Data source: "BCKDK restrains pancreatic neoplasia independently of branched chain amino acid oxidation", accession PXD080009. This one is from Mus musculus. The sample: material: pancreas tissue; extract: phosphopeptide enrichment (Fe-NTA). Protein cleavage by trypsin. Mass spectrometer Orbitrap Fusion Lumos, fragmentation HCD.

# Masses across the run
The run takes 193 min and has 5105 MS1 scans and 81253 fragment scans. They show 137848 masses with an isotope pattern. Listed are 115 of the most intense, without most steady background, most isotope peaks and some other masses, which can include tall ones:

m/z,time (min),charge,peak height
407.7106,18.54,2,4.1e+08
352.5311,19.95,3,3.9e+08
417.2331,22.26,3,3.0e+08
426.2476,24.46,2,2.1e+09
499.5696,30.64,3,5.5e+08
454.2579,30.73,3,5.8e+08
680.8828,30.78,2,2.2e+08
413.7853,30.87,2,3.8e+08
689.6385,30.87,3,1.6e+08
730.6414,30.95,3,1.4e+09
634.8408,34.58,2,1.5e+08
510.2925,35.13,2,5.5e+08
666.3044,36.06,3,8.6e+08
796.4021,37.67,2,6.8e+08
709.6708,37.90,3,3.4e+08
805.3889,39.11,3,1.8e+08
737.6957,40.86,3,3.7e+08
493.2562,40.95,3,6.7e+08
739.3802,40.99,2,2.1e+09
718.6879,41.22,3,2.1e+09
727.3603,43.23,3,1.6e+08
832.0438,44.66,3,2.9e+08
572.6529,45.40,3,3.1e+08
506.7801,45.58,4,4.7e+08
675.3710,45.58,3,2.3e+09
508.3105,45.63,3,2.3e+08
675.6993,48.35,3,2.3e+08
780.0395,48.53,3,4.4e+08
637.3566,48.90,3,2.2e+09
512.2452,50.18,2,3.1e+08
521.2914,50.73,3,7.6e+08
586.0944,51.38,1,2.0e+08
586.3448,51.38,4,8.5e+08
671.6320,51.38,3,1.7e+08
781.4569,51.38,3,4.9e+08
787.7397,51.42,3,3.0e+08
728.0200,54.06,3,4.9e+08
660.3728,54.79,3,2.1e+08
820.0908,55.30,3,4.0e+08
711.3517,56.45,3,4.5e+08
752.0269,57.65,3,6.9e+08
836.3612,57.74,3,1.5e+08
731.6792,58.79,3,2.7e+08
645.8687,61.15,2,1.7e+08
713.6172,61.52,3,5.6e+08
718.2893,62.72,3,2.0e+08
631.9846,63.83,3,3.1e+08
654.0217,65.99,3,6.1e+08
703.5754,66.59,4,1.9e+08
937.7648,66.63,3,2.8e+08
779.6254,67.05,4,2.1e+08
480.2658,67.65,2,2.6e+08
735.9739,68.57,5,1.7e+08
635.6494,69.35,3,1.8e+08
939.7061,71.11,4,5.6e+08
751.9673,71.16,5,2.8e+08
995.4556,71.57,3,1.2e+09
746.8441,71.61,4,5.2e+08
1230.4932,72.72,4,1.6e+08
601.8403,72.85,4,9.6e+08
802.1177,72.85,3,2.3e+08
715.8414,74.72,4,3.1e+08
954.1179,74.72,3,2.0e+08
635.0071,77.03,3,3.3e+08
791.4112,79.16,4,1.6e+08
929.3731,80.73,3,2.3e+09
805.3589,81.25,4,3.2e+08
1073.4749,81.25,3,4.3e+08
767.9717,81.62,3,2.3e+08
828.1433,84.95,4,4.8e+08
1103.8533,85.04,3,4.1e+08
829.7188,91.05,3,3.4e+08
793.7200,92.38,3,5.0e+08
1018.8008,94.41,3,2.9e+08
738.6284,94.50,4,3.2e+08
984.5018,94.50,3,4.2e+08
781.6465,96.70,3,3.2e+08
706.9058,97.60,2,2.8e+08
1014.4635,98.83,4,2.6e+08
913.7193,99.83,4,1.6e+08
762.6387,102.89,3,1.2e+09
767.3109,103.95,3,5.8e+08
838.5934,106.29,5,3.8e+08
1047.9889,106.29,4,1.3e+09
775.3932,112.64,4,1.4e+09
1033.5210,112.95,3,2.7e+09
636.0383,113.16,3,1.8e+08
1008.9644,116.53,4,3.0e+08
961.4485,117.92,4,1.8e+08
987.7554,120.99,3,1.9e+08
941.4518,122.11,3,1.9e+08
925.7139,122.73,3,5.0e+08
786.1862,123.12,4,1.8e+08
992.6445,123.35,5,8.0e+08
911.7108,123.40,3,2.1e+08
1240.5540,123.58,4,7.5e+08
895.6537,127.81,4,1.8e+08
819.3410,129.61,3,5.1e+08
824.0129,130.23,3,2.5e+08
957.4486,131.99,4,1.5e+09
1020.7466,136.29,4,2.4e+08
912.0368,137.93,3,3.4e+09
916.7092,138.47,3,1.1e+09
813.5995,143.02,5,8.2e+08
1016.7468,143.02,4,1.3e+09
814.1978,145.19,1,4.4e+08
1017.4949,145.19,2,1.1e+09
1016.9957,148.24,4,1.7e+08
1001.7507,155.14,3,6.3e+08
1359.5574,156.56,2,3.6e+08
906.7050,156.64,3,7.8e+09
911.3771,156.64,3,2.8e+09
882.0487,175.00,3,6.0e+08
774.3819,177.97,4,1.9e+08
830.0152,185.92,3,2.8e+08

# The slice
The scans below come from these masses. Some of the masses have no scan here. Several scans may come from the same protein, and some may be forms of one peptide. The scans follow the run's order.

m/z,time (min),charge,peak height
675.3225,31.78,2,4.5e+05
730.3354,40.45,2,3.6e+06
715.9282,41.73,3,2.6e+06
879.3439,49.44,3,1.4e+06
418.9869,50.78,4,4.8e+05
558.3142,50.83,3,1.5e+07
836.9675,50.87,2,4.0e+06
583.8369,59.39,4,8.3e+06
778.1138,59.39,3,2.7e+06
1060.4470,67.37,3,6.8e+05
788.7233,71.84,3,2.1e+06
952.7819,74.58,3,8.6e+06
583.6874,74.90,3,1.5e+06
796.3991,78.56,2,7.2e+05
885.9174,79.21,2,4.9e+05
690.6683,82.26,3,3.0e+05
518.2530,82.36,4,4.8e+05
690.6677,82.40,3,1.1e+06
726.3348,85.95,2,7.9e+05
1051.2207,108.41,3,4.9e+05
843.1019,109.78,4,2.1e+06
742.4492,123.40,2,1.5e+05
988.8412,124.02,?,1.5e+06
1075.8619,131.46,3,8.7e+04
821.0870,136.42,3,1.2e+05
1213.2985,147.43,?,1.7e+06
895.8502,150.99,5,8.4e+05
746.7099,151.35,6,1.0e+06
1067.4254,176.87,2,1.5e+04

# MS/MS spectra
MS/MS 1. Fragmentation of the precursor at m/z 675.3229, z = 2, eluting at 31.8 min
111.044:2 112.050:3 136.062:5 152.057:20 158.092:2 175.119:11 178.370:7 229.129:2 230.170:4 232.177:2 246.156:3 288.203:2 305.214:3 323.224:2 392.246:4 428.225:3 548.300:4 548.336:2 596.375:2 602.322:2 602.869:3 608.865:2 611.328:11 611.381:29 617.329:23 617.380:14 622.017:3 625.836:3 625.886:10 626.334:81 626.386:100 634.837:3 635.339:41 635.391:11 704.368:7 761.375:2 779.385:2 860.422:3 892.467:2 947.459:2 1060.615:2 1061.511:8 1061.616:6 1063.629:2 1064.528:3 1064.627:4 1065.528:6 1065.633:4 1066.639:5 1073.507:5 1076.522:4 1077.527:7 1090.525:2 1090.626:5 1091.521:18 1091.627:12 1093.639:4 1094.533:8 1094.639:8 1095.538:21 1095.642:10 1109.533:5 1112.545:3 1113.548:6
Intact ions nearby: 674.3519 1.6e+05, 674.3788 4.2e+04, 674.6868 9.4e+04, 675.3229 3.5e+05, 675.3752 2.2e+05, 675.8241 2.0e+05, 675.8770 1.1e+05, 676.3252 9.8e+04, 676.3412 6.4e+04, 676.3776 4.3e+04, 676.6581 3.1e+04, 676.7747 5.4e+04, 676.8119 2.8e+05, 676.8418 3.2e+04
Annotated peaks: 175.119 (y1+ +R), 246.156 (y2+ +A), 617.329 (y6+), 704.368 (y7+ +S), 392.246 (b1+ +(tmtpro)-S), 158.092 (y1-NH3+), 229.129 (y2-NH3+), 860.422 (y9-H3PO4+), 548.300 (b3-H3PO4+), 779.385 (b6-H3PO4+), 892.467 (b7-H3PO4+), 626.334 (p-H3PO4++), 305.214 (intact tag)
Putative IDs: {"(tmtpro)-SSS(ph)SGSLNAR": "55%", "(tmtpro)-SS(ph)SSGSLNAR": "40%"}
The fragments leave the site open.
Source protein: Coiled-coil domain-containing protein 186 (Ccdc186, Q8C9S4)

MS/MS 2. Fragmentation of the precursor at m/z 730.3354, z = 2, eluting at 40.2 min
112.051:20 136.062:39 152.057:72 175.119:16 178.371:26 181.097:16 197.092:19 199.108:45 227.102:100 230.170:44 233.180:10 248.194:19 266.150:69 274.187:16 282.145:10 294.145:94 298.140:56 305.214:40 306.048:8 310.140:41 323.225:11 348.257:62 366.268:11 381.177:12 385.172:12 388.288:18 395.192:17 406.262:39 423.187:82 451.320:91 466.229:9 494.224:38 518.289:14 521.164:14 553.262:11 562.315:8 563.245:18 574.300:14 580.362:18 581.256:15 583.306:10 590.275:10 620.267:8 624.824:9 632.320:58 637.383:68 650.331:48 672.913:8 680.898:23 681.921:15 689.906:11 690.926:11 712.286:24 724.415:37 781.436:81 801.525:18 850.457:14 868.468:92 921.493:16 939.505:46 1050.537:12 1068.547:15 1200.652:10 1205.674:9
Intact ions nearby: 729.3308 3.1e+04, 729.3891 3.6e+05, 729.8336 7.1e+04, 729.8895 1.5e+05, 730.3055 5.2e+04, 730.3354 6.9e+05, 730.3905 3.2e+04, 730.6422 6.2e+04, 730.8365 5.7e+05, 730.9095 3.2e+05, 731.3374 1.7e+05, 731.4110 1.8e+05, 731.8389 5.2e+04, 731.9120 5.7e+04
Annotated peaks: 451.320 (y1+ +K(tmtpro)), 580.362 (y2+ +E), 637.383 (y3+ +G), 724.415 (y4+ +S), 781.436 (y5+ +G), 868.468 (y6+ +S), 939.505 (y7+ +A), 1068.547 (y8+ +E), 583.306 (y9++ +P), 521.164 (b4+), 850.457 (y6-H2O+), 921.493 (y7-H2O+), 1050.537 (y8-H2O+), 574.300 (y9-H2O++), 624.824 (y10-H3PO4++), 197.092 (b2-H3PO4+), 294.145 (b3-H3PO4+), 423.187 (b4-H3PO4+), 494.224 (b5-H3PO4+), 581.256 (b6-H3PO4+), 199.108 (internal PE-CO), 227.102 (internal PE), 298.140 (internal PEA), 385.172 (internal PEAS), 305.214 (intact tag)
Putative IDs: {"(ac)-AT(ph)PEASGSGEK(tmtpro)": "99%"}
Source protein: Cytochrome b5 type B (Cyb5b, Q9CQX2)

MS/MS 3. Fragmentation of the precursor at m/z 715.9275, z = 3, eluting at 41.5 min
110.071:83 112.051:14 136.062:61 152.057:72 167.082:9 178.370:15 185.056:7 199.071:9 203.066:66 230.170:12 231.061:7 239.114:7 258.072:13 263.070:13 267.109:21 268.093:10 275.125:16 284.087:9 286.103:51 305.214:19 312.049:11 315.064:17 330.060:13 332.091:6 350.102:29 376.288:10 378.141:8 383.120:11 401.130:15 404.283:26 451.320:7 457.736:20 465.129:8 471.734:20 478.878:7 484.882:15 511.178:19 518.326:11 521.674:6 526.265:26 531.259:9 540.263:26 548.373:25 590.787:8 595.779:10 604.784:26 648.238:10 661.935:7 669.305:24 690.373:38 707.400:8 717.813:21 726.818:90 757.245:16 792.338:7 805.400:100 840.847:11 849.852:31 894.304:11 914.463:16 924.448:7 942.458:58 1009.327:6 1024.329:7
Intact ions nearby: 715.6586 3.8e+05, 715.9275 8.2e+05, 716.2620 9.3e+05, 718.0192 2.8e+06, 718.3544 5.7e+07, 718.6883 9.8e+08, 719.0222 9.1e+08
Annotated peaks: 404.283 (b1+ +(tmtpro)-V), 518.326 (b2+ +N), 690.373 (b4+ +GD), 805.400 (b5+ +D), 942.458 (b6+ +H), 471.734 (b6++), 540.263 (b7++ +H), 604.784 (b8++ +E), 669.305 (b9++ +E), 726.818 (b10++ +D), 792.338 (b11++ +M), 849.852 (b12++ +D), 203.066 (y2-H3PO4+), 350.102 (y3-H3PO4+), 465.129 (y4-H3PO4+), 924.448 (b6-H2O+), 531.259 (b7-H2O++), 595.779 (b8-H2O++), 717.813 (b10-H2O++), 840.847 (b12-H2O++), 376.288 (a1+), 914.463 (a6+), 231.061 (internal DD), 239.114 (internal HE-CO), 263.070 (internal DM(ox)), 267.109 (internal HE), 275.125 (internal HH), 511.178 (internal HEED), 110.071 (Imm-H), 305.214 (intact tag)
Putative IDs: {"(tmtpro)-VNGDDHHEEDMDM(ox)S(ph)D": "99%"}
Source protein: Serine and arginine-rich splicing factor 11 (Srsf11, E9Q6E5)

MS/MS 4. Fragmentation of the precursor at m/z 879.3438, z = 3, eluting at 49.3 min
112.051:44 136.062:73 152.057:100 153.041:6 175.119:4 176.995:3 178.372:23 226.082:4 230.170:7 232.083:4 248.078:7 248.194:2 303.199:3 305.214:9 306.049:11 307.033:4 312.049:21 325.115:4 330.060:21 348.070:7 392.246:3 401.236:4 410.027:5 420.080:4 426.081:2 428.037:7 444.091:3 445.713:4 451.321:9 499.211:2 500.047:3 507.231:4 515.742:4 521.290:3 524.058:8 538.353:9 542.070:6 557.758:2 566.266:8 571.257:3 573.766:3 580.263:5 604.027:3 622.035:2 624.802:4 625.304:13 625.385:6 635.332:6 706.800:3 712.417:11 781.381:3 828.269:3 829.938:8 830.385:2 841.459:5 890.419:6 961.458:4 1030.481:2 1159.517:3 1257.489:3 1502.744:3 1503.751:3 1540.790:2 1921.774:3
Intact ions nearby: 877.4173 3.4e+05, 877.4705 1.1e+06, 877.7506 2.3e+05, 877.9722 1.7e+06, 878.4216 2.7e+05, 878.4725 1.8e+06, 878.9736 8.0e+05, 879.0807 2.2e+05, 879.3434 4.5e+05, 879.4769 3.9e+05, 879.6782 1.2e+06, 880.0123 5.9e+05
Annotated peaks: 451.321 (y1+ +K(tmtpro)), 538.353 (y2+ +S), 625.385 (y3+ +S), 712.417 (y4+ +S), 841.459 (y5+ +E), 521.290 (b2+ +(tmtpro)-TD), 635.332 (b3+ +N), 890.419 (b6-H3PO4+), 961.458 (b7-H3PO4+), 1257.489 (b9-H3PO4+), 305.214 (intact tag)
Putative IDs: {"(tmtpro)-TDNAS(ph)DAS(ph)ESS(ph)DAESSSK(tmtpro)": "40%", "(tmtpro)-TDNAS(ph)DAS(ph)ES(ph)SDAESSSK(tmtpro)": "35%", "(tmtpro)-TDNAS(ph)DASES(ph)S(ph)DAESSSK(tmtpro)": "10%"}
The fragments leave the site open.
Source protein: Probable JmjC domain-containing histone demethylation protein 2C (Jmjd1c, Q69ZK6)

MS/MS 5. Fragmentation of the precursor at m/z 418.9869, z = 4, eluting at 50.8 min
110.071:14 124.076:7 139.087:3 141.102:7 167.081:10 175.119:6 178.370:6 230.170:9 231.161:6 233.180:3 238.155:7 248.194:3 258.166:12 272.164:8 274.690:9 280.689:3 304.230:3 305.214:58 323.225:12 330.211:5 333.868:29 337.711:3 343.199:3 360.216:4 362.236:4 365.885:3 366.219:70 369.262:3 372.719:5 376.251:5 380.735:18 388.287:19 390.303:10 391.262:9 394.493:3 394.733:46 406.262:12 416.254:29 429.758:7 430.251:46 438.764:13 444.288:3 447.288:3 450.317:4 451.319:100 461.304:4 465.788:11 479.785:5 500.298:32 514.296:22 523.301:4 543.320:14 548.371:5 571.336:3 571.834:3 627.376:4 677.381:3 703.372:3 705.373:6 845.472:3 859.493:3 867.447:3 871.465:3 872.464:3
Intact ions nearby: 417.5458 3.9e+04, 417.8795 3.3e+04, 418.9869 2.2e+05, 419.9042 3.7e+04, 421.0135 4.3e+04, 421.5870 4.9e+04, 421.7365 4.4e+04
Annotated peaks: 451.319 (y1+ +K(tmtpro)), 548.371 (y2+ +P), 274.690 (y2++), 231.161 (b1++ +(tmtpro)-R), 330.211 (b3++ +PT), 394.733 (b4++ +E), 859.493 (b5+ +A), 430.251 (b5++), 479.785 (b6++ +V), 514.296 (b7-H3PO4++), 394.493 (p-H3PO4++++), 305.214 (intact tag)
Putative IDs: {"(tmtpro)-RPTEAVS(ph)PK(tmtpro)": "99%"}
Source protein: Serine and arginine-rich splicing factor 11 (Srsf11, E9Q6E5)

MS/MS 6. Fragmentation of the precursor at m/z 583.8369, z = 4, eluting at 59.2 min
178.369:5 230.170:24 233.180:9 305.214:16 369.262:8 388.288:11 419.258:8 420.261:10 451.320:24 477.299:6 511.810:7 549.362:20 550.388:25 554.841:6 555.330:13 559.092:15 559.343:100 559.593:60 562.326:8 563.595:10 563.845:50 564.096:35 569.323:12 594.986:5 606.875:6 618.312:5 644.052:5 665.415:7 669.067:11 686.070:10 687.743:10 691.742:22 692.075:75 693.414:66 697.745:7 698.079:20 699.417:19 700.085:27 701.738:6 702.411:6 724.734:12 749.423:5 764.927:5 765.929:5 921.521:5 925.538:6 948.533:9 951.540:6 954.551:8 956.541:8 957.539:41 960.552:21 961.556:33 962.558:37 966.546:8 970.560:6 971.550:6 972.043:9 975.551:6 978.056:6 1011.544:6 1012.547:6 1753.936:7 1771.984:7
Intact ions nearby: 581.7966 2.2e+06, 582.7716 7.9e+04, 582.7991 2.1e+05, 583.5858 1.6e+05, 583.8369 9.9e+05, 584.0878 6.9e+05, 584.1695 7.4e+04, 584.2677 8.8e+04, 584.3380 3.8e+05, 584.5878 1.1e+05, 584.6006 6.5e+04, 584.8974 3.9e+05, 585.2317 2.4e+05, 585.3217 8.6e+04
Annotated peaks: 451.320 (y1+ +K(tmtpro)), 550.388 (y2+ +V), 665.415 (y3+ +D), 549.362 (y4++ +K(tmtpro)), 606.875 (y5++ +D), 369.262 (b1++ +(tmtpro)-K(tmtpro)), 477.299 (b3++ +SE), 618.312 (b5++ +S(ph)D), 594.986 (b7+++ +K(tmtpro)D), 749.423 (y8-H3PO4++), 511.810 (b4-H3PO4++), 569.323 (b5-H3PO4++), 559.343 (p-H3PO4++++), 305.214 (intact tag), 559.593 (p-H3PO4++++ isotope)
Putative IDs: {"(tmtpro)-K(tmtpro)SES(ph)DK(tmtpro)DVK(tmtpro)": "95%"}
Source protein: Serine and arginine-rich splicing factor 11 (Srsf11, E9Q6E5)

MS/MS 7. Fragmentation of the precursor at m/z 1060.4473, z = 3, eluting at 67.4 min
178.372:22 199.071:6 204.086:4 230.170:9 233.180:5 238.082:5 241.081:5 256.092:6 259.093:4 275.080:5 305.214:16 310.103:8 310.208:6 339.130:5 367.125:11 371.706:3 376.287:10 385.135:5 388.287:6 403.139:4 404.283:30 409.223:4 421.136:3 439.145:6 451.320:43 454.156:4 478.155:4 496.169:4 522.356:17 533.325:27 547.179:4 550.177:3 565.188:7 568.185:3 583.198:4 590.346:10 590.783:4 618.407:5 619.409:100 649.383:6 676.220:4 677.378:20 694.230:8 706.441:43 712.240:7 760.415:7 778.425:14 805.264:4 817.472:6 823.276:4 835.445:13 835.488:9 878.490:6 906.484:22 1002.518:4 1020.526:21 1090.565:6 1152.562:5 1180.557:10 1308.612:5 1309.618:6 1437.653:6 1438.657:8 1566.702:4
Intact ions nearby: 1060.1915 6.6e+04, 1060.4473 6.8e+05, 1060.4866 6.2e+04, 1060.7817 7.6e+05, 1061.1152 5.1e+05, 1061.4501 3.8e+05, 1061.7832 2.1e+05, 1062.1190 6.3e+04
Annotated peaks: 451.320 (y1+ +K(tmtpro)), 522.356 (y2+ +A), 619.409 (y3+ +P), 310.208 (y3++), 706.441 (y4+ +S), 835.488 (y5+ +E), 404.283 (b1+ +(tmtpro)-V), 533.325 (b2+ +E), 590.346 (b3+ +G), 677.378 (b4+ +S), 778.425 (b5+ +T), 835.445 (b6+ +G), 906.484 (b7+ +A), 1020.526 (b8+ +N), 1180.557 (b9+ +C(cam)), 1308.612 (b10+ +Q), 1437.653 (b11+ +E), 1566.702 (b12+ +E), 817.472 (y5-H2O+), 1090.565 (y8-H3PO4+), 760.415 (b5-H2O+), 1002.518 (b8-H2O+), 376.287 (a1+), 649.383 (a4+), 878.490 (a7+), 1152.562 (a9+), 241.081 (internal EE-H2O), 259.093 (internal EE), 275.080 (internal NC(cam)), 403.139 (internal NC(cam)Q), 547.179 (internal C(cam)QEE), 305.214 (intact tag), 1309.618 (b10+ isotope), 1438.657 (b11+ isotope)
Putative IDs: {"(tmtpro)-VEGSTGANC(cam)QEES(ph)EES(ph)GEESPAK(tmtpro)": "99%"}
Source protein: HIRA-interacting protein 3 (Hirip3, Q8BLH7)

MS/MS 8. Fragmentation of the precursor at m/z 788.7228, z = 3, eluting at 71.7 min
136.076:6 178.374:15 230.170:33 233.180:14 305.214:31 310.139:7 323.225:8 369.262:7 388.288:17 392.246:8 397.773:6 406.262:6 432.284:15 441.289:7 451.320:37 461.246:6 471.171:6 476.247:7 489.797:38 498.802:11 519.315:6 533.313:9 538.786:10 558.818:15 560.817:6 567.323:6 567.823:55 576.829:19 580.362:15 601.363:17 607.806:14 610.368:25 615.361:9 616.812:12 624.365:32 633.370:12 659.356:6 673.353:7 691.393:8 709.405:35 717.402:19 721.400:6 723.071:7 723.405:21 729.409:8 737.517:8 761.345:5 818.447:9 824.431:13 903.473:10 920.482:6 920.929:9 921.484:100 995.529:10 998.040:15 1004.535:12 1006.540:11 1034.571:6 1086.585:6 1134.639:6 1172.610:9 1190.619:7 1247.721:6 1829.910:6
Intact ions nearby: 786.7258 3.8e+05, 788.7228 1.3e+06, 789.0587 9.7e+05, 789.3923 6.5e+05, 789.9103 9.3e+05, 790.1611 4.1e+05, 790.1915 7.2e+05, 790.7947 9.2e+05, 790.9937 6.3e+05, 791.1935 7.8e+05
Annotated peaks: 451.320 (y1+ +K(tmtpro)), 580.362 (y2+ +E), 709.405 (y3+ +E), 824.431 (y4+ +D), 921.484 (y5+ +P), 461.246 (y5++), 1034.571 (y6+ +I), 737.517 (b1+ +(tmtpro)-K(tmtpro)), 369.262 (b1++), 397.773 (b2++ +G), 538.786 (b4++ +S(ph)D), 691.393 (y3-H2O+), 903.473 (y5-H2O+), 1190.619 (y8-H3PO4+), 432.284 (b3-H3PO4++), 489.797 (b4-H3PO4++), 533.313 (b5-H3PO4++), 616.812 (b6-H3PO4++), 673.353 (b7-H3PO4++), 471.171 (internal PDEE), 305.214 (intact tag)
Putative IDs: {"(tmtpro)-K(tmtpro)GS(ph)DSS(ph)IPDEEK(tmtpro)": "95%"}
Source protein: Probable JmjC domain-containing histone demethylation protein 2C (Jmjd1c, Q69ZK6)

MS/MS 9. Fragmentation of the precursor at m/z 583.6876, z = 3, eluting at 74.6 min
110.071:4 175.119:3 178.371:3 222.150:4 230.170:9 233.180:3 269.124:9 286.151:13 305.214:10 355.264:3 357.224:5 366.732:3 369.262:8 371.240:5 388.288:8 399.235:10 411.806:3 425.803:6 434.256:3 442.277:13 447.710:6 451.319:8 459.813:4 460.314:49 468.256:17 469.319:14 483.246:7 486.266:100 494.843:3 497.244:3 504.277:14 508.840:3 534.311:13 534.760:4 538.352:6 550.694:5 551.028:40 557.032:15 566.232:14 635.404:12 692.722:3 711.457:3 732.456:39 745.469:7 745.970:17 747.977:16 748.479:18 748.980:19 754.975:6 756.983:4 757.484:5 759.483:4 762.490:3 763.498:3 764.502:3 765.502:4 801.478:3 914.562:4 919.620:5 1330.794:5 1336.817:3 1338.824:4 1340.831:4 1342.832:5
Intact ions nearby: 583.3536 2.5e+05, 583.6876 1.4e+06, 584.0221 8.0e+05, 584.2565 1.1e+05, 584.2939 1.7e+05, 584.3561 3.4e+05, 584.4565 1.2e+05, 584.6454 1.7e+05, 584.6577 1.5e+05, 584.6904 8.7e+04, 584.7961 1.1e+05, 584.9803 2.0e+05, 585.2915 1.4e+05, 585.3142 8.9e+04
Annotated peaks: 451.319 (y1+ +K(tmtpro)), 538.352 (y2+ +S), 635.404 (y3+ +P), 732.456 (y4+ +P), 366.732 (y4++), 369.262 (b1++ +(tmtpro)-K(tmtpro)), 425.803 (b2++ +L), 801.478 (y5-H3PO4+), 914.562 (y6-H3PO4+), 919.620 (b3-H3PO4+), 460.314 (b3-H3PO4++), 508.840 (b4-H3PO4++), 551.028 (p-H3PO4+++), 305.214 (intact tag)
Putative IDs: {"(tmtpro)-K(tmtpro)LS(ph)PPSK(tmtpro)": "99%"}
Source protein: MAP kinase-interacting serine/threonine-protein kinase 1 (Mknk1, O08605)

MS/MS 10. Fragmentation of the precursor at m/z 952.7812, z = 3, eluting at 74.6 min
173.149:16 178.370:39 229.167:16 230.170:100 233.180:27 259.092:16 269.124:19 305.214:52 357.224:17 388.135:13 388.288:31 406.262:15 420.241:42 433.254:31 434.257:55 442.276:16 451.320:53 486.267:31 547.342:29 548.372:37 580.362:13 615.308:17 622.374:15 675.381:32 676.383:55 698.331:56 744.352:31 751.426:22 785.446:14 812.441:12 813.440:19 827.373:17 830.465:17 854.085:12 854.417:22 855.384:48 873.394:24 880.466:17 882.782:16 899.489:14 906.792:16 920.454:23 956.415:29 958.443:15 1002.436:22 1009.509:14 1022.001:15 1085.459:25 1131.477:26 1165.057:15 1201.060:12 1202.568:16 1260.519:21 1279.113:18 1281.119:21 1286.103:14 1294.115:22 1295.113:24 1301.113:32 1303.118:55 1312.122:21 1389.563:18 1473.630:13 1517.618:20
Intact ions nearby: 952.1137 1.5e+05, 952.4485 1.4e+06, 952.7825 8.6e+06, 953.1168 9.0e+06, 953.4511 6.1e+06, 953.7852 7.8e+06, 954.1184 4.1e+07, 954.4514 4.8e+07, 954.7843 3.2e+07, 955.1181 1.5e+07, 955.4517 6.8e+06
Annotated peaks: 451.320 (y1+ +K(tmtpro)), 580.362 (y2+ +E), 420.241 (b1+ +(tmtpro)-D), 698.331 (b3+ +YD), 827.373 (b4+ +E), 956.415 (b5+ +E), 1085.459 (b6+ +E), 305.214 (intact tag)
Putative IDs: {"(tmtpro)-DYDEEEQGYDS(ph)EK(tmtpro)EK(tmtpro)": "55%", "(tmtpro)-DYDEEEQGY(ph)DSEK(tmtpro)EK(tmtpro)": "35%"}
The fragments leave the site open.
Source protein: Serine and arginine-rich splicing factor 11 (Srsf11, E9Q6E5)

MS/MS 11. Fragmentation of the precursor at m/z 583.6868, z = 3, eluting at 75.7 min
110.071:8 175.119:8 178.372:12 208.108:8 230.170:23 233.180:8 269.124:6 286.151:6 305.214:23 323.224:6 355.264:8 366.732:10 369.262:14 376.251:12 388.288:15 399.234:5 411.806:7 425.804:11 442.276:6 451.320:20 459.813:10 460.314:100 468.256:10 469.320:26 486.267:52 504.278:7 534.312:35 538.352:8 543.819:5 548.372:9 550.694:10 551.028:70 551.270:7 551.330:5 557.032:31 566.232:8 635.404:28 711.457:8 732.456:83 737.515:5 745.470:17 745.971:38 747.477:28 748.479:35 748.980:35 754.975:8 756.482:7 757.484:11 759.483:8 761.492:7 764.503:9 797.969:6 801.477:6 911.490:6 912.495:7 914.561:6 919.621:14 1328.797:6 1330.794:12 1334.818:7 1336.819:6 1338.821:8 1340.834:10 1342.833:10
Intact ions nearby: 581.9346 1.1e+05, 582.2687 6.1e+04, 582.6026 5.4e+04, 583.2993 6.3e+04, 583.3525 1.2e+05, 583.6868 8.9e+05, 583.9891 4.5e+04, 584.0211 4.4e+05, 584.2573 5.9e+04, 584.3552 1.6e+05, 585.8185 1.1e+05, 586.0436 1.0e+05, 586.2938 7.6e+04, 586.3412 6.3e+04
The same precursor as scan 9. Shared peaks include that scan's b1++, b2++, y1+, y2+, y3+, y4+ and y4++.
Annotated peaks: 451.320 (y1+ +K(tmtpro)), 538.352 (y2+ +S), 635.404 (y3+ +P), 732.456 (y4+ +P), 366.732 (y4++), 737.515 (b1+ +(tmtpro)-K(tmtpro)), 369.262 (b1++), 425.804 (b2++ +L), 801.477 (y5-H3PO4+), 914.561 (y6-H3PO4+), 919.621 (b3-H3PO4+), 460.314 (b3-H3PO4++), 551.028 (p-H3PO4+++), 305.214 (intact tag)
Putative IDs: {"(tmtpro)-K(tmtpro)LS(ph)PPSK(tmtpro)": "99%"}
Source protein: MAP kinase-interacting serine/threonine-protein kinase 1 (Mknk1, O08605)

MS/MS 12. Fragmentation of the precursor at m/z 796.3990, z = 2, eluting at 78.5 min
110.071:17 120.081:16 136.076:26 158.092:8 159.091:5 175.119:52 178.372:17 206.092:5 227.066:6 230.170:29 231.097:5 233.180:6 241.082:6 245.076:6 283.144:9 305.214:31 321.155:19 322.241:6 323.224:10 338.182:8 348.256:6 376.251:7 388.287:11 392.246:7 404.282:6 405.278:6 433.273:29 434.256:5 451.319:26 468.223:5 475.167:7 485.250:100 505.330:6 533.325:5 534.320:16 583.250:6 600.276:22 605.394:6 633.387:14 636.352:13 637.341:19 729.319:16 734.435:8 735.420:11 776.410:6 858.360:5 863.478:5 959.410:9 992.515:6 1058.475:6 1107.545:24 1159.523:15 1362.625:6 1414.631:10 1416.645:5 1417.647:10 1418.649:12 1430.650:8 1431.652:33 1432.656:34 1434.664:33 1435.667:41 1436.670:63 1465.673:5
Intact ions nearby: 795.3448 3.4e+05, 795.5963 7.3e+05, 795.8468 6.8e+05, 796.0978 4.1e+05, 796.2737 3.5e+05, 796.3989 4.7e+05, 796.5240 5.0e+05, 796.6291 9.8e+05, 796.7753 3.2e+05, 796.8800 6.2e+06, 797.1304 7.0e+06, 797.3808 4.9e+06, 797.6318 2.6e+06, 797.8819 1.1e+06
Annotated peaks: 175.119 (y1+ +R), 338.182 (y2+ +Y), 485.250 (y3+ +F), 600.276 (y4+ +D), 729.319 (y5+ +E), 858.360 (y6+ +E), 959.410 (y7+ +T), 1058.475 (y8+ +V), 1159.523 (y9+ +T), 433.273 (b1+ +(tmtpro)-Q), 534.320 (b2+ +T), 633.387 (b3+ +V), 734.435 (b4+ +T), 863.478 (b5+ +E), 992.515 (b6+ +E), 1107.545 (b7+ +D), 158.092 (y1-NH3+), 321.155 (y2-NH3+), 468.223 (y3-NH3+), 583.250 (y4-NH3+), 405.278 (a1+), 605.394 (a3+), 227.066 (internal ED-H2O), 231.097 (internal TE), 245.076 (internal ED), 475.167 (internal TEED), 120.081 (Imm-F), 136.076 (Imm-Y), 305.214 (intact tag)
Putative IDs: {"(tmtpro)-QTVTEEDFYR": "99%"}
Source protein: Bile salt-activated lipase (Cel, Q64285)

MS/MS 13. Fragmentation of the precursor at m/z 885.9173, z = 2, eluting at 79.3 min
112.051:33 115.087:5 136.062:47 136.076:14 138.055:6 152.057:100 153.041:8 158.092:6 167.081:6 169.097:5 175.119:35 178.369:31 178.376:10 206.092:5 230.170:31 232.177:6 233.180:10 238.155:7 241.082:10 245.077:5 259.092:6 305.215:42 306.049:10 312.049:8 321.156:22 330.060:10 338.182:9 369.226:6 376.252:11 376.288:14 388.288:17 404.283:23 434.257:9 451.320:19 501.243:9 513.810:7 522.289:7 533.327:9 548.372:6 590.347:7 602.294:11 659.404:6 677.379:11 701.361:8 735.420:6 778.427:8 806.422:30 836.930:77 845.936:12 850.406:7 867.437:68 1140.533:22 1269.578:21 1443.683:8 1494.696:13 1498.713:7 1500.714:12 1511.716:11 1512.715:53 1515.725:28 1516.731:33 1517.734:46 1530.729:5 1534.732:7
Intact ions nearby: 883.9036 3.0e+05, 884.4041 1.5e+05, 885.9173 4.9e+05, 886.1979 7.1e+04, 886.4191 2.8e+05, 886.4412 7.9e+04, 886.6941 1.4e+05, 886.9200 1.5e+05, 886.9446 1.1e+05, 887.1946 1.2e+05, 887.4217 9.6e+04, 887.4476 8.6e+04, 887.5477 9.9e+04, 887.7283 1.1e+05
Annotated peaks: 175.119 (y1+ +R), 338.182 (y2+ +Y), 501.243 (y3+ +Y), 602.294 (y4+ +T), 701.361 (y5+ +V), 404.283 (b1+ +(tmtpro)-V), 533.327 (b2+ +E), 590.347 (b3+ +G), 677.379 (b4+ +S), 806.422 (b5+ +E), 158.092 (y1-NH3+), 321.156 (y2-NH3+), 867.437 (y7-H3PO4+), 1140.533 (y10-H3PO4+), 1269.578 (y11-H3PO4+), 376.288 (a1+), 778.427 (a5+), 836.930 (p-H3PO4++), 136.076 (Imm-Y), 305.215 (intact tag)
Putative IDs: {"(tmtpro)-VEGSEPS(ph)VTYYR": "99%"}
Source protein: Cytochrome b5 type B (Cyb5b, Q9CQX2)

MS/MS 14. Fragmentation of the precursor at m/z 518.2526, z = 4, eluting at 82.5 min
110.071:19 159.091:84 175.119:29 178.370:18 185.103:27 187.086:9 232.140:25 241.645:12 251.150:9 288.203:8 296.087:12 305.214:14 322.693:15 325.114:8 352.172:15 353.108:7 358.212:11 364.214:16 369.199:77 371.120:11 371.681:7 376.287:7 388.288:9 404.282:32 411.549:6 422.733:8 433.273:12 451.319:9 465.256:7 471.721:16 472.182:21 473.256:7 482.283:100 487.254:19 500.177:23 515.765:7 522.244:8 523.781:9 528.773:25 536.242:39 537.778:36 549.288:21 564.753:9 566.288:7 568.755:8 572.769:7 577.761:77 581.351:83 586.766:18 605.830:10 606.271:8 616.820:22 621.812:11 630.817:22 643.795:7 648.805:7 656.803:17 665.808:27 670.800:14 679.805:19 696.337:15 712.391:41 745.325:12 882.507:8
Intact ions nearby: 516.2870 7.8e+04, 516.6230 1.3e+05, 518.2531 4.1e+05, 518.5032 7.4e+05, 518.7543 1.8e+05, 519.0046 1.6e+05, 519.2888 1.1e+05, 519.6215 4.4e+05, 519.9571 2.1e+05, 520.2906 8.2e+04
Annotated peaks: 175.119 (y1+ +R), 232.140 (y2+ +G), 369.199 (y3+ +H), 185.103 (y3++), 482.283 (y4+ +I), 241.645 (y4++), 581.351 (y5+ +V), 712.391 (y6+ +M), 371.681 (b3++ +(tmtpro)-RNS(ph)), 471.721 (b5++ +AE), 536.242 (b6++ +E), 586.766 (b7++ +T), 679.805 (b8++ +W), 745.325 (b9++ +M), 352.172 (y3-NH3+), 465.256 (y4-NH3+), 322.693 (b3-H3PO4++), 358.212 (b4-H3PO4++), 422.733 (b5-H3PO4++), 487.254 (b6-H3PO4++), 537.778 (b7-H3PO4++), 577.761 (b7-H2O++), 630.817 (b8-H3PO4++), 670.800 (b8-H2O++), 696.337 (b9-H3PO4++), 251.150 (internal IH), 110.071 (Imm-H), 159.091 (Imm-W), 305.214 (intact tag)
Putative IDs: {"(tmtpro)-RNS(ph)AEETWMVIHGR": "99%"}
Source protein: Cytochrome b5 type B (Cyb5b, Q9CQX2)

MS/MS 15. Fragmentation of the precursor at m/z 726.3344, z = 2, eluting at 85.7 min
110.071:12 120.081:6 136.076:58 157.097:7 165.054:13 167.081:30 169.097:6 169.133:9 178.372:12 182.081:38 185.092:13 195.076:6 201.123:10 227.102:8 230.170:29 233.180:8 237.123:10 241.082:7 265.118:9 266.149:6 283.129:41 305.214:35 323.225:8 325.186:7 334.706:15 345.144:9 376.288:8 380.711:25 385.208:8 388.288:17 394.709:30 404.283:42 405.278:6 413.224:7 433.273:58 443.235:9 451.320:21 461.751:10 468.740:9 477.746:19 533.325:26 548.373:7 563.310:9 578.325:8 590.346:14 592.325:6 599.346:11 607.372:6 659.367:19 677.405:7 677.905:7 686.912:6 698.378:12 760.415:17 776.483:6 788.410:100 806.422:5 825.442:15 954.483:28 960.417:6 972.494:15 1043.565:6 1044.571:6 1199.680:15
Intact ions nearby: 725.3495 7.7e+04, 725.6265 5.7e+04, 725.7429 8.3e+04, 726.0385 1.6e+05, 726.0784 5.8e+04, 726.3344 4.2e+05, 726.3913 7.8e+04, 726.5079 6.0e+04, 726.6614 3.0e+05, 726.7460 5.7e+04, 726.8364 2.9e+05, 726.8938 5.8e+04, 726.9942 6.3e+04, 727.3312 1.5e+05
Compared with scan 13, this peptide measures about 319.17 Da lighter. The peaks in common include scan 13's b1+, b2+ and b3+. Moved by the same mass: that scan's y3+ to 182.081 (y1+ here), y4+ to 283.129 (y2+ here).
Annotated peaks: 182.081 (y1+ +Y), 283.129 (y2+ +T), 404.283 (b1+ +(tmtpro)-V), 533.325 (b2+ +E), 590.346 (b3+ +G), 265.118 (y2-H2O+), 659.367 (b4-H3PO4+), 788.410 (b5-H3PO4+), 972.494 (b7-H3PO4+), 376.288 (a1+), 385.208 (internal PSVT), 136.076 (Imm-Y), 305.214 (intact tag)
Putative IDs: {"(tmtpro)-VEGS(ph)EPSVTY": "95%"}
Source protein: Cytochrome b5 type B (Cyb5b, Q9CQX2)

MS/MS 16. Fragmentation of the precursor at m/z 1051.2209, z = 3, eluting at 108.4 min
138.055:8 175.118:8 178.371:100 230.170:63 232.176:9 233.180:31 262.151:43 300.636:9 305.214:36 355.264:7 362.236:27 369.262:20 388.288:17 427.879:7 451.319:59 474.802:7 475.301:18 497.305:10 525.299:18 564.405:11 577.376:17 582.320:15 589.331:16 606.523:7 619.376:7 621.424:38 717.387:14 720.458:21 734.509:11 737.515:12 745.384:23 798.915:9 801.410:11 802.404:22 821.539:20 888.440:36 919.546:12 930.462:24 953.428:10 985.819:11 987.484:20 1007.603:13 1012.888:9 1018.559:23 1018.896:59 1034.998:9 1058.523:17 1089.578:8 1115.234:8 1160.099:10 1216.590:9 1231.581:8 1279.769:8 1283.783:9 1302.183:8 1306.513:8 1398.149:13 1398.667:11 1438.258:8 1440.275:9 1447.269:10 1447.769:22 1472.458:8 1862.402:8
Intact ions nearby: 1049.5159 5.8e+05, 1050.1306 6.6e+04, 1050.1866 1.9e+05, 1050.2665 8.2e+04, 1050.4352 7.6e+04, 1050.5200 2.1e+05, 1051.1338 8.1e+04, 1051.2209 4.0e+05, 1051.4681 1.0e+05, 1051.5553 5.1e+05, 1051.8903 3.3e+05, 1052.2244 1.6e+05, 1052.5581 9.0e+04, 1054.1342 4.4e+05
Annotated peaks: 451.319 (y1+ +K(tmtpro)), 564.405 (y2+ +I), 621.424 (y3+ +G), 734.509 (y4+ +L), 821.539 (y5+ +S), 1007.603 (y7+ +GE), 720.458 (y8++ +K(tmtpro)), 362.236 (b1+ +(tmtpro)-G), 525.299 (b2+ +Y), 582.320 (b3+ +G), 745.384 (b4+ +Y), 802.404 (b5+ +G), 930.462 (b6+ +Q), 987.484 (b7+ +G), 1058.523 (b8+ +A), 1216.590 (b10+ +GT), 919.546 (y12-H3PO4++), 1302.183 (b21-H3PO4++), 497.305 (a2+), 717.387 (a4+), 1018.559 (p-H3PO4+++), 619.376 (internal K(tmtpro)GE), 305.214 (intact tag), 1018.896 (p-H3PO4+++ isotope)
Putative IDs: {"(tmtpro)-GYGYGQGAGTLS(ph)TDK(tmtpro)GESLGIK(tmtpro)": "70%", "(tmtpro)-GYGYGQGAGTLST(ph)DK(tmtpro)GESLGIK(tmtpro)": "25%"}
The fragments leave the site open.
Source protein: Cysteine and glycine-rich protein 1 (Csrp1, P97315)

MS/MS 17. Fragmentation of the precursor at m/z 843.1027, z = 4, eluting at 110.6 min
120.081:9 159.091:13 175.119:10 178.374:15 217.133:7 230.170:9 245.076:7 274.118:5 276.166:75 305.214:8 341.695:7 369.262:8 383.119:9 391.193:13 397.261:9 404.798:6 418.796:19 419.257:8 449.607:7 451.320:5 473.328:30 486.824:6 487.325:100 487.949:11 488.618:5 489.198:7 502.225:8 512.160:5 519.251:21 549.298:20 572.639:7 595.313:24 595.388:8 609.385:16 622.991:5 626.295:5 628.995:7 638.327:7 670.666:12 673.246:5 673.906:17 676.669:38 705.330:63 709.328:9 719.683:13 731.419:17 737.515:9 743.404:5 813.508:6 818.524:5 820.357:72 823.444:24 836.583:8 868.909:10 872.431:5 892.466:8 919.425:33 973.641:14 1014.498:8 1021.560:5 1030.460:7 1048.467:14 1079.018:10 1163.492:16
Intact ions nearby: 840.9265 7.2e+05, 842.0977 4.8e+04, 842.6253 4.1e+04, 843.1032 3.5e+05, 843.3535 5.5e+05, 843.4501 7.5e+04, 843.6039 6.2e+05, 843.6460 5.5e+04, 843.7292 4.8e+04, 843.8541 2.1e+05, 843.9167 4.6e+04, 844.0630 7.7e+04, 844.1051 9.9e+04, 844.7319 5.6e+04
Annotated peaks: 175.119 (y1+ +R), 276.166 (y2+ +T), 391.193 (y3+ +D), 519.251 (y4+ +Q), 705.330 (y5+ +W), 820.357 (y6+ +D), 919.425 (y7+ +V), 1048.467 (y8+ +E), 1163.492 (y9+ +D), 737.515 (b1+ +(tmtpro)-K(tmtpro)), 369.262 (b1++), 836.583 (b2+ +V), 418.796 (b2++), 973.641 (b3+ +H), 487.325 (b3++), 609.385 (b5++ +PF), 673.906 (b6++ +E), 449.607 (b6+++), 731.419 (b7++ +D), 487.949 (b7+++), 872.431 (b9++ +S(ph)D), 502.225 (y4-NH3+), 1030.460 (y8-H2O+), 823.444 (b9-H3PO4++), 245.076 (internal ED), 489.198 (internal PFED), 120.081 (Imm-F), 159.091 (Imm-W), 305.214 (intact tag)
Putative IDs: {"(tmtpro)-K(tmtpro)VHPFEDS(ph)DS(ph)S(ph)EDEVDWQDTR": "95%"}
Source protein: Serine/threonine-protein kinase RIO3 (Riok3, Q9DBU3)

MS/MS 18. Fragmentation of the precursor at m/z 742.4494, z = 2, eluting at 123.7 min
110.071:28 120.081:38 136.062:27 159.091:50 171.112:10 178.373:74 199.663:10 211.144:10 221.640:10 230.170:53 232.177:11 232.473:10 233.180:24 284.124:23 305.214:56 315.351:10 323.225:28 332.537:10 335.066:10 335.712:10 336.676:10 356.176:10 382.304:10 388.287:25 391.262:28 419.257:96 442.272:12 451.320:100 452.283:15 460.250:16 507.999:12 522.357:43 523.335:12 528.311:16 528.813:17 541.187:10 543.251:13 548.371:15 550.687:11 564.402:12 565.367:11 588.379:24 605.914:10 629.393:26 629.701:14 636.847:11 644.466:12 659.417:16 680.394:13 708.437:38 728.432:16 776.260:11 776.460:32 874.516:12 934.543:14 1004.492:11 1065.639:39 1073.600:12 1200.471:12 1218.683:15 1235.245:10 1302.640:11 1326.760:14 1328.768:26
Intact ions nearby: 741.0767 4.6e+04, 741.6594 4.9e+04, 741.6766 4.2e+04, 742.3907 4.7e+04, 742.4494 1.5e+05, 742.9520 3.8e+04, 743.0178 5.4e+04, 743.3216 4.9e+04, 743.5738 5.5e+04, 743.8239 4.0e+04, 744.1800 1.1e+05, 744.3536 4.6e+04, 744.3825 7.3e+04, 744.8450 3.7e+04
Annotated peaks: 451.320 (y1+ +K(tmtpro)), 522.357 (y2+ +A), 708.437 (y3+ +W), 1065.639 (y6+ +PLF), 419.257 (b1+ +(tmtpro)-N), 629.393 (b3+ +PL), 776.460 (b4+ +F), 391.262 (a1+), 120.081 (Imm-F), 159.091 (Imm-W), 305.214 (intact tag)
Putative IDs: {"(tmtpro)-NPLFWAK(tmtpro)": "95%"}
Source protein: Bile salt-activated lipase (Cel, Q64285)

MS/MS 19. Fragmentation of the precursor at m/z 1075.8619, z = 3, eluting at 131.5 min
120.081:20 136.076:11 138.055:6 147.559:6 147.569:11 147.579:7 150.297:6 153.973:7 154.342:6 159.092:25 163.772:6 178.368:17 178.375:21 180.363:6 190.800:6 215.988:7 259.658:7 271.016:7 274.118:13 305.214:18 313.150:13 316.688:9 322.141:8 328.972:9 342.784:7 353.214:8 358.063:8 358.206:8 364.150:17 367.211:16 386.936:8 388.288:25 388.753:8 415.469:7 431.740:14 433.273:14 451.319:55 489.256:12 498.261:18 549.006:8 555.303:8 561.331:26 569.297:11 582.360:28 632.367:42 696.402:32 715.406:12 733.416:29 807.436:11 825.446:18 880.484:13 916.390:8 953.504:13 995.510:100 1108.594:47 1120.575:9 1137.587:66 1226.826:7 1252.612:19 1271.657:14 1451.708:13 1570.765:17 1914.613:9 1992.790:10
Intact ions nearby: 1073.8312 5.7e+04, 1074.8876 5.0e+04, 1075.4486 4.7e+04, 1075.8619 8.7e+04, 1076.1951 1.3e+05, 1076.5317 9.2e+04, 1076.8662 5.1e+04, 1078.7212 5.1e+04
Annotated peaks: 451.319 (y1+ +K(tmtpro)), 582.360 (y2+ +M), 696.402 (y3+ +N), 825.446 (y4+ +E), 953.504 (y5+ +Q), 1137.587 (y7+ +PS), 569.297 (y7++), 1252.612 (y8+ +D), 1451.708 (y10+ +AQ), 433.273 (b2+ +(tmtpro)-GA), 561.331 (b3+ +Q), 632.367 (b4+ +A), 733.416 (b5+ +T), 880.484 (b6+ +F), 995.510 (b7+ +D), 1108.594 (b8+ +I), 1271.657 (b9+ +Y), 807.436 (y4-H2O+), 715.406 (b5-H2O+), 1570.765 (b12-H2O+), 274.118 (internal SW), 313.150 (internal PSQ), 364.150 (internal TFD), 120.081 (Imm-F), 136.076 (Imm-Y), 159.092 (Imm-W), 305.214 (intact tag)
Putative IDs: {"(tmtpro)-GAQATFDIYTESWAQDPSQENMK(tmtpro)": "99%"}
Source protein: Bile salt-activated lipase (Cel, Q64285)

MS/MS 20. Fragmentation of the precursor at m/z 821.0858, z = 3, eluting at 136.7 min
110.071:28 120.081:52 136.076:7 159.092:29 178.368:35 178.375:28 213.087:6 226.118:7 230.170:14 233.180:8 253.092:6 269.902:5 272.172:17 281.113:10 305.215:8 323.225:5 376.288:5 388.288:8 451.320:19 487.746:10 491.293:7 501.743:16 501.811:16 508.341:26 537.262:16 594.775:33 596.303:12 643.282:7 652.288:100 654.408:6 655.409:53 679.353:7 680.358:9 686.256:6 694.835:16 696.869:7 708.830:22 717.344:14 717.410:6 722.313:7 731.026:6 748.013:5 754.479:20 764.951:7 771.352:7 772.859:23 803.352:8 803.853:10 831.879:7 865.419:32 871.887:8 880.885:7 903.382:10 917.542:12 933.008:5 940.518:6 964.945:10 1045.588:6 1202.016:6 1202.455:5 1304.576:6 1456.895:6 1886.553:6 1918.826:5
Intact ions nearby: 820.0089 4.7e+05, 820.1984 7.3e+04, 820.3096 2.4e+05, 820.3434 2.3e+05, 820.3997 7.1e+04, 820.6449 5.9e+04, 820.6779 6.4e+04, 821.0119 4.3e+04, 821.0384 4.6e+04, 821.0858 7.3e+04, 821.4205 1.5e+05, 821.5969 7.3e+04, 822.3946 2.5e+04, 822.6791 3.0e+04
Annotated peaks: 451.320 (y1+ +K(tmtpro)), 508.341 (y2+ +G), 655.409 (y3+ +F), 754.479 (y4+ +V), 917.542 (y5+ +Y), 491.293 (b1+ +(tmtpro)-W), 679.353 (b3+ +MG), 865.419 (b5+ +AD), 501.743 (b6++ +H), 537.262 (b7++ +A), 594.775 (b8++ +D), 652.288 (b9++ +D), 708.830 (b10++ +L), 772.859 (b11++ +Q), 643.282 (b9-H2O++), 253.092 (internal DH), 110.071 (Imm-H), 120.081 (Imm-F), 136.076 (Imm-Y), 159.092 (Imm-W), 305.215 (intact tag)
Putative IDs: {"(tmtpro)-WMGADHADDLQYVFGK(tmtpro)": "99%"}
Source protein: Bile salt-activated lipase (Cel, Q64285)

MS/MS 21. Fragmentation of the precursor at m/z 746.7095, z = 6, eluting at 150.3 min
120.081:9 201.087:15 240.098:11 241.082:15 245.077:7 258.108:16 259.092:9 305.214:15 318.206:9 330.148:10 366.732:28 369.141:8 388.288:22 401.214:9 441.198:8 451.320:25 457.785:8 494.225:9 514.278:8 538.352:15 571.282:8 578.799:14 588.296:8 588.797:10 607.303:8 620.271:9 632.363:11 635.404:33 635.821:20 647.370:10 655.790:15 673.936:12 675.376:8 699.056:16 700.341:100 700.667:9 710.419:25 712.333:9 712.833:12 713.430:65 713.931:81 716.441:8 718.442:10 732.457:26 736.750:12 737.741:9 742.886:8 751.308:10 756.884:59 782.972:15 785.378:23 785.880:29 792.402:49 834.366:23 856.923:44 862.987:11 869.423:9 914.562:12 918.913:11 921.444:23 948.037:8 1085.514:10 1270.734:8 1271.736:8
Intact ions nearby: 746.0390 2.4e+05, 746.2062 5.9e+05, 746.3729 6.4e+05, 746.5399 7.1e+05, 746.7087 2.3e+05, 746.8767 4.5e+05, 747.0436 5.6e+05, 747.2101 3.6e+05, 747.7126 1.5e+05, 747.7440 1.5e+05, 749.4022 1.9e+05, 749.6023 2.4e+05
Against scan 9, this peptide measures about 2726.17 Da heavier. Recurring here: scan 9's y1+, y2+, y3+, y4+ and y4++.
Annotated peaks: 451.320 (y1+ +K(tmtpro)), 538.352 (y2+ +S), 635.404 (y3+ +P), 318.206 (y3++), 732.457 (y4+ +P), 366.732 (y4++), 514.278 (b6++), 578.799 (b7++ +E), 635.821 (b8++ +N), 700.341 (b9++ +E), 756.884 (b10++ +L), 792.402 (b11++ +A), 856.923 (b12++ +E), 921.444 (b13++ +E), 1085.514 (b16++ +QEA), 914.562 (y6-H3PO4+), 457.785 (y6-H3PO4++), 673.936 (y7-H3PO4++), 782.972 (y9-H3PO4++), 862.987 (y10-H3PO4++), 948.037 (y12-H3PO4++), 201.087 (internal AE), 240.098 (internal EQ-H2O), 241.082 (internal EE-H2O), 258.108 (internal EQ), 259.092 (internal EE), 305.214 (intact tag)
Putative IDs: {"(tmtpro)-QLSQHEENELAEEQEALAEGLC(cam)SMK(tmtpro)LS(ph)PPSK(tmtpro)": "98%"}
Source protein: MAP kinase-interacting serine/threonine-protein kinase 1 (Mknk1, O08605)

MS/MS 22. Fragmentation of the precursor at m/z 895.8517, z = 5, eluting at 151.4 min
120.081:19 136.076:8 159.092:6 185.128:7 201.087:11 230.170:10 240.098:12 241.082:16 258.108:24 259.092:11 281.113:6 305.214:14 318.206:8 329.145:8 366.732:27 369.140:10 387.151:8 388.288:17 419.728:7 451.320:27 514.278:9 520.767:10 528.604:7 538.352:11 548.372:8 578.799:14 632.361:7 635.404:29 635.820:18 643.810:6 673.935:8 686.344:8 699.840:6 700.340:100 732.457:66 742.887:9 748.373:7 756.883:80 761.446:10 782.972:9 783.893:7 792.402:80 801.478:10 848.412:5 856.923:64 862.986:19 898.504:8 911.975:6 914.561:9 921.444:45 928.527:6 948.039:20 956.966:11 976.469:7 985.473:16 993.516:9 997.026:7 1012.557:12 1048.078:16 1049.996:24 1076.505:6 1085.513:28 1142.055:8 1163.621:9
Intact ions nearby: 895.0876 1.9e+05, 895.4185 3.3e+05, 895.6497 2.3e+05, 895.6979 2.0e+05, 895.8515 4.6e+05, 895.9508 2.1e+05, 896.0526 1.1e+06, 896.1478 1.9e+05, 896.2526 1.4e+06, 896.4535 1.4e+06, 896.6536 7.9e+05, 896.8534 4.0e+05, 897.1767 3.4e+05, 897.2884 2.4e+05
The same neutral mass as scan 21, at another charge. Recurring here: scan 21's b13++, b16++, y1+, y2+, y3+, y3++, y4+ and y4++.
Annotated peaks: 451.320 (y1+ +K(tmtpro)), 538.352 (y2+ +S), 635.404 (y3+ +P), 318.206 (y3++), 732.457 (y4+ +P), 366.732 (y4++), 911.975 (y10++), 997.026 (y12++ +GL), 761.446 (b4+), 898.504 (b5+ +H), 514.278 (b6++ +E), 578.799 (b7++ +E), 635.820 (b8++ +N), 700.340 (b9++ +E), 756.883 (b10++ +L), 792.402 (b11++ +A), 856.923 (b12++ +E), 921.444 (b13++ +E), 985.473 (b14++ +Q), 1049.996 (b15++ +E), 1085.513 (b16++ +A), 1142.055 (b17++ +L), 801.478 (y5-H3PO4+), 914.561 (y6-H3PO4+), 673.935 (y7-H3PO4++), 782.972 (y9-H3PO4++), 862.986 (y10-H3PO4++), 948.039 (y12-H3PO4++), 1048.078 (y14-H3PO4++), 748.373 (b10-NH3++), 783.893 (b11-NH3++), 848.412 (b12-NH3++), 976.469 (b14-H2O++), 1076.505 (b16-H2O++), 185.128 (internal LA), 201.087 (internal AE), 240.098 (internal EQ-H2O), 241.082 (internal EE-H2O), 258.108 (internal EQ), 259.092 (internal EE), 329.145 (internal QEA), 369.140 (internal EEQ-H2O), 387.151 (internal EEQ), 305.214 (intact tag)
Putative IDs: {"(tmtpro)-QLSQHEENELAEEQEALAEGLC(cam)SMK(tmtpro)LS(ph)PPSK(tmtpro)": "99%"}
Source protein: MAP kinase-interacting serine/threonine-protein kinase 1 (Mknk1, O08605)

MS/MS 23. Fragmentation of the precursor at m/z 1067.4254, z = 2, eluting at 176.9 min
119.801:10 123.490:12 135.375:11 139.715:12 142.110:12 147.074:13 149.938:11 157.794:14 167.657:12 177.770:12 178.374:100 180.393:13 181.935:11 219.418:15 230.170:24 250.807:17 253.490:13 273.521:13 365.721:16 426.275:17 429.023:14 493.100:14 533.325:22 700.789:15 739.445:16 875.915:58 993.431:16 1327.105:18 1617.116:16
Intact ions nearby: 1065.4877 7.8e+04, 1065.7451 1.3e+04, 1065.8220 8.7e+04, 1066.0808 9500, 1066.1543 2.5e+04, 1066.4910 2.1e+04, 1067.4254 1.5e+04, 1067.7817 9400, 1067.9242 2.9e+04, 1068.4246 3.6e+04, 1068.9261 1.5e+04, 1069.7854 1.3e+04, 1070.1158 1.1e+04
Annotated peaks: no assignments
Putative IDs: no reliable match

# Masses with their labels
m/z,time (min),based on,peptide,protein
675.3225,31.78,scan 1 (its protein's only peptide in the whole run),(tmtpro)-SSS(ph)SGSLNAR (site uncertain),Ccdc186 (rests on one peptide)
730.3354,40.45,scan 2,(ac)-AT(ph)PEASGSGEK(tmtpro),Cyb5b
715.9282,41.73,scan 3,(tmtpro)-VNGDDHHEEDMDM(ox)S(ph)D,Srsf11
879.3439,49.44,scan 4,(tmtpro)-TDNAS(ph)DAS(ph)ESS(ph)DAESSSK(tmtpro) (site uncertain),Jmjd1c
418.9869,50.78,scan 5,(tmtpro)-RPTEAVS(ph)PK(tmtpro),Srsf11
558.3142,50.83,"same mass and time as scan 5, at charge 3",(tmtpro)-RPTEAVS(ph)PK(tmtpro),Srsf11
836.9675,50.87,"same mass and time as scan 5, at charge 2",(tmtpro)-RPTEAVS(ph)PK(tmtpro),Srsf11
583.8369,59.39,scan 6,(tmtpro)-K(tmtpro)SES(ph)DK(tmtpro)DVK(tmtpro),Srsf11
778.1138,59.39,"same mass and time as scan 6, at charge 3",(tmtpro)-K(tmtpro)SES(ph)DK(tmtpro)DVK(tmtpro),Srsf11
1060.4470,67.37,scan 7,(tmtpro)-VEGSTGANC(cam)QEES(ph)EES(ph)GEESPAK(tmtpro),Hirip3
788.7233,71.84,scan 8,(tmtpro)-K(tmtpro)GS(ph)DSS(ph)IPDEEK(tmtpro),Jmjd1c
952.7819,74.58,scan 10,(tmtpro)-DYDEEEQGYDS(ph)EK(tmtpro)EK(tmtpro) (site uncertain),Srsf11
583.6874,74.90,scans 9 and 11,(tmtpro)-K(tmtpro)LS(ph)PPSK(tmtpro),Mknk1
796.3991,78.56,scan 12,(tmtpro)-QTVTEEDFYR,Cel
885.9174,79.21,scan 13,(tmtpro)-VEGSEPS(ph)VTYYR,Cyb5b
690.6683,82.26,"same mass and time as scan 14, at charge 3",(tmtpro)-RNS(ph)AEETWMVIHGR,Cyb5b
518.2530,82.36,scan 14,(tmtpro)-RNS(ph)AEETWMVIHGR,Cyb5b
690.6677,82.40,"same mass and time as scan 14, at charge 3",(tmtpro)-RNS(ph)AEETWMVIHGR,Cyb5b
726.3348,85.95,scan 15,(tmtpro)-VEGS(ph)EPSVTY,Cyb5b
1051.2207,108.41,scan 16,(tmtpro)-GYGYGQGAGTLS(ph)TDK(tmtpro)GESLGIK(tmtpro) (site uncertain),Csrp1
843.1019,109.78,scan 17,(tmtpro)-K(tmtpro)VHPFEDS(ph)DS(ph)S(ph)EDEVDWQDTR,Riok3
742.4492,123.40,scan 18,(tmtpro)-NPLFWAK(tmtpro),Cel
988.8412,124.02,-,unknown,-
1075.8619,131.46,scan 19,(tmtpro)-GAQATFDIYTESWAQDPSQENMK(tmtpro),Cel
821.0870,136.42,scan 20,(tmtpro)-WMGADHADDLQYVFGK(tmtpro),Cel
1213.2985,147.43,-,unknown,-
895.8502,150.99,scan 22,(tmtpro)-QLSQHEENELAEEQEALAEGLC(cam)SMK(tmtpro)LS(ph)PPSK(tmtpro),Mknk1
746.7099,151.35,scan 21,(tmtpro)-QLSQHEENELAEEQEALAEGLC(cam)SMK(tmtpro)LS(ph)PPSK(tmtpro),Mknk1
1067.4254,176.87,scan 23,unknown,-

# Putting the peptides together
- Scans 2, 13, 14 and 15: 4 peptides of Cytochrome b5 type B (Cyb5b, Q9CQX2). These scans cover residues 2-24 and 31-44 of its 146 residues.
- Scans 3, 5, 6 and 10: 4 peptides of Serine and arginine-rich splicing factor 11 (Srsf11, E9Q6E5). These scans cover residues 439-447, 452-466, 471-479 and 497-511 of its 511 residues.
- Scans 4 and 8: 2 peptides of Probable JmjC domain-containing histone demethylation protein 2C (Jmjd1c, Q69ZK6). These scans cover residues 133-144 and 187-204 of its 2350 residues.
- Scans 9, 11, 21 and 22: 2 peptides of MAP kinase-interacting serine/threonine-protein kinase 1 (Mknk1, O08605). These scans cover residues 370-400 of its 427 residues.
- Scans 12, 18, 19 and 20: 4 peptides of Bile salt-activated lipase (Cel, Q64285). These scans cover residues 252-258, 357-366, 379-401 and 450-465 of its 599 residues.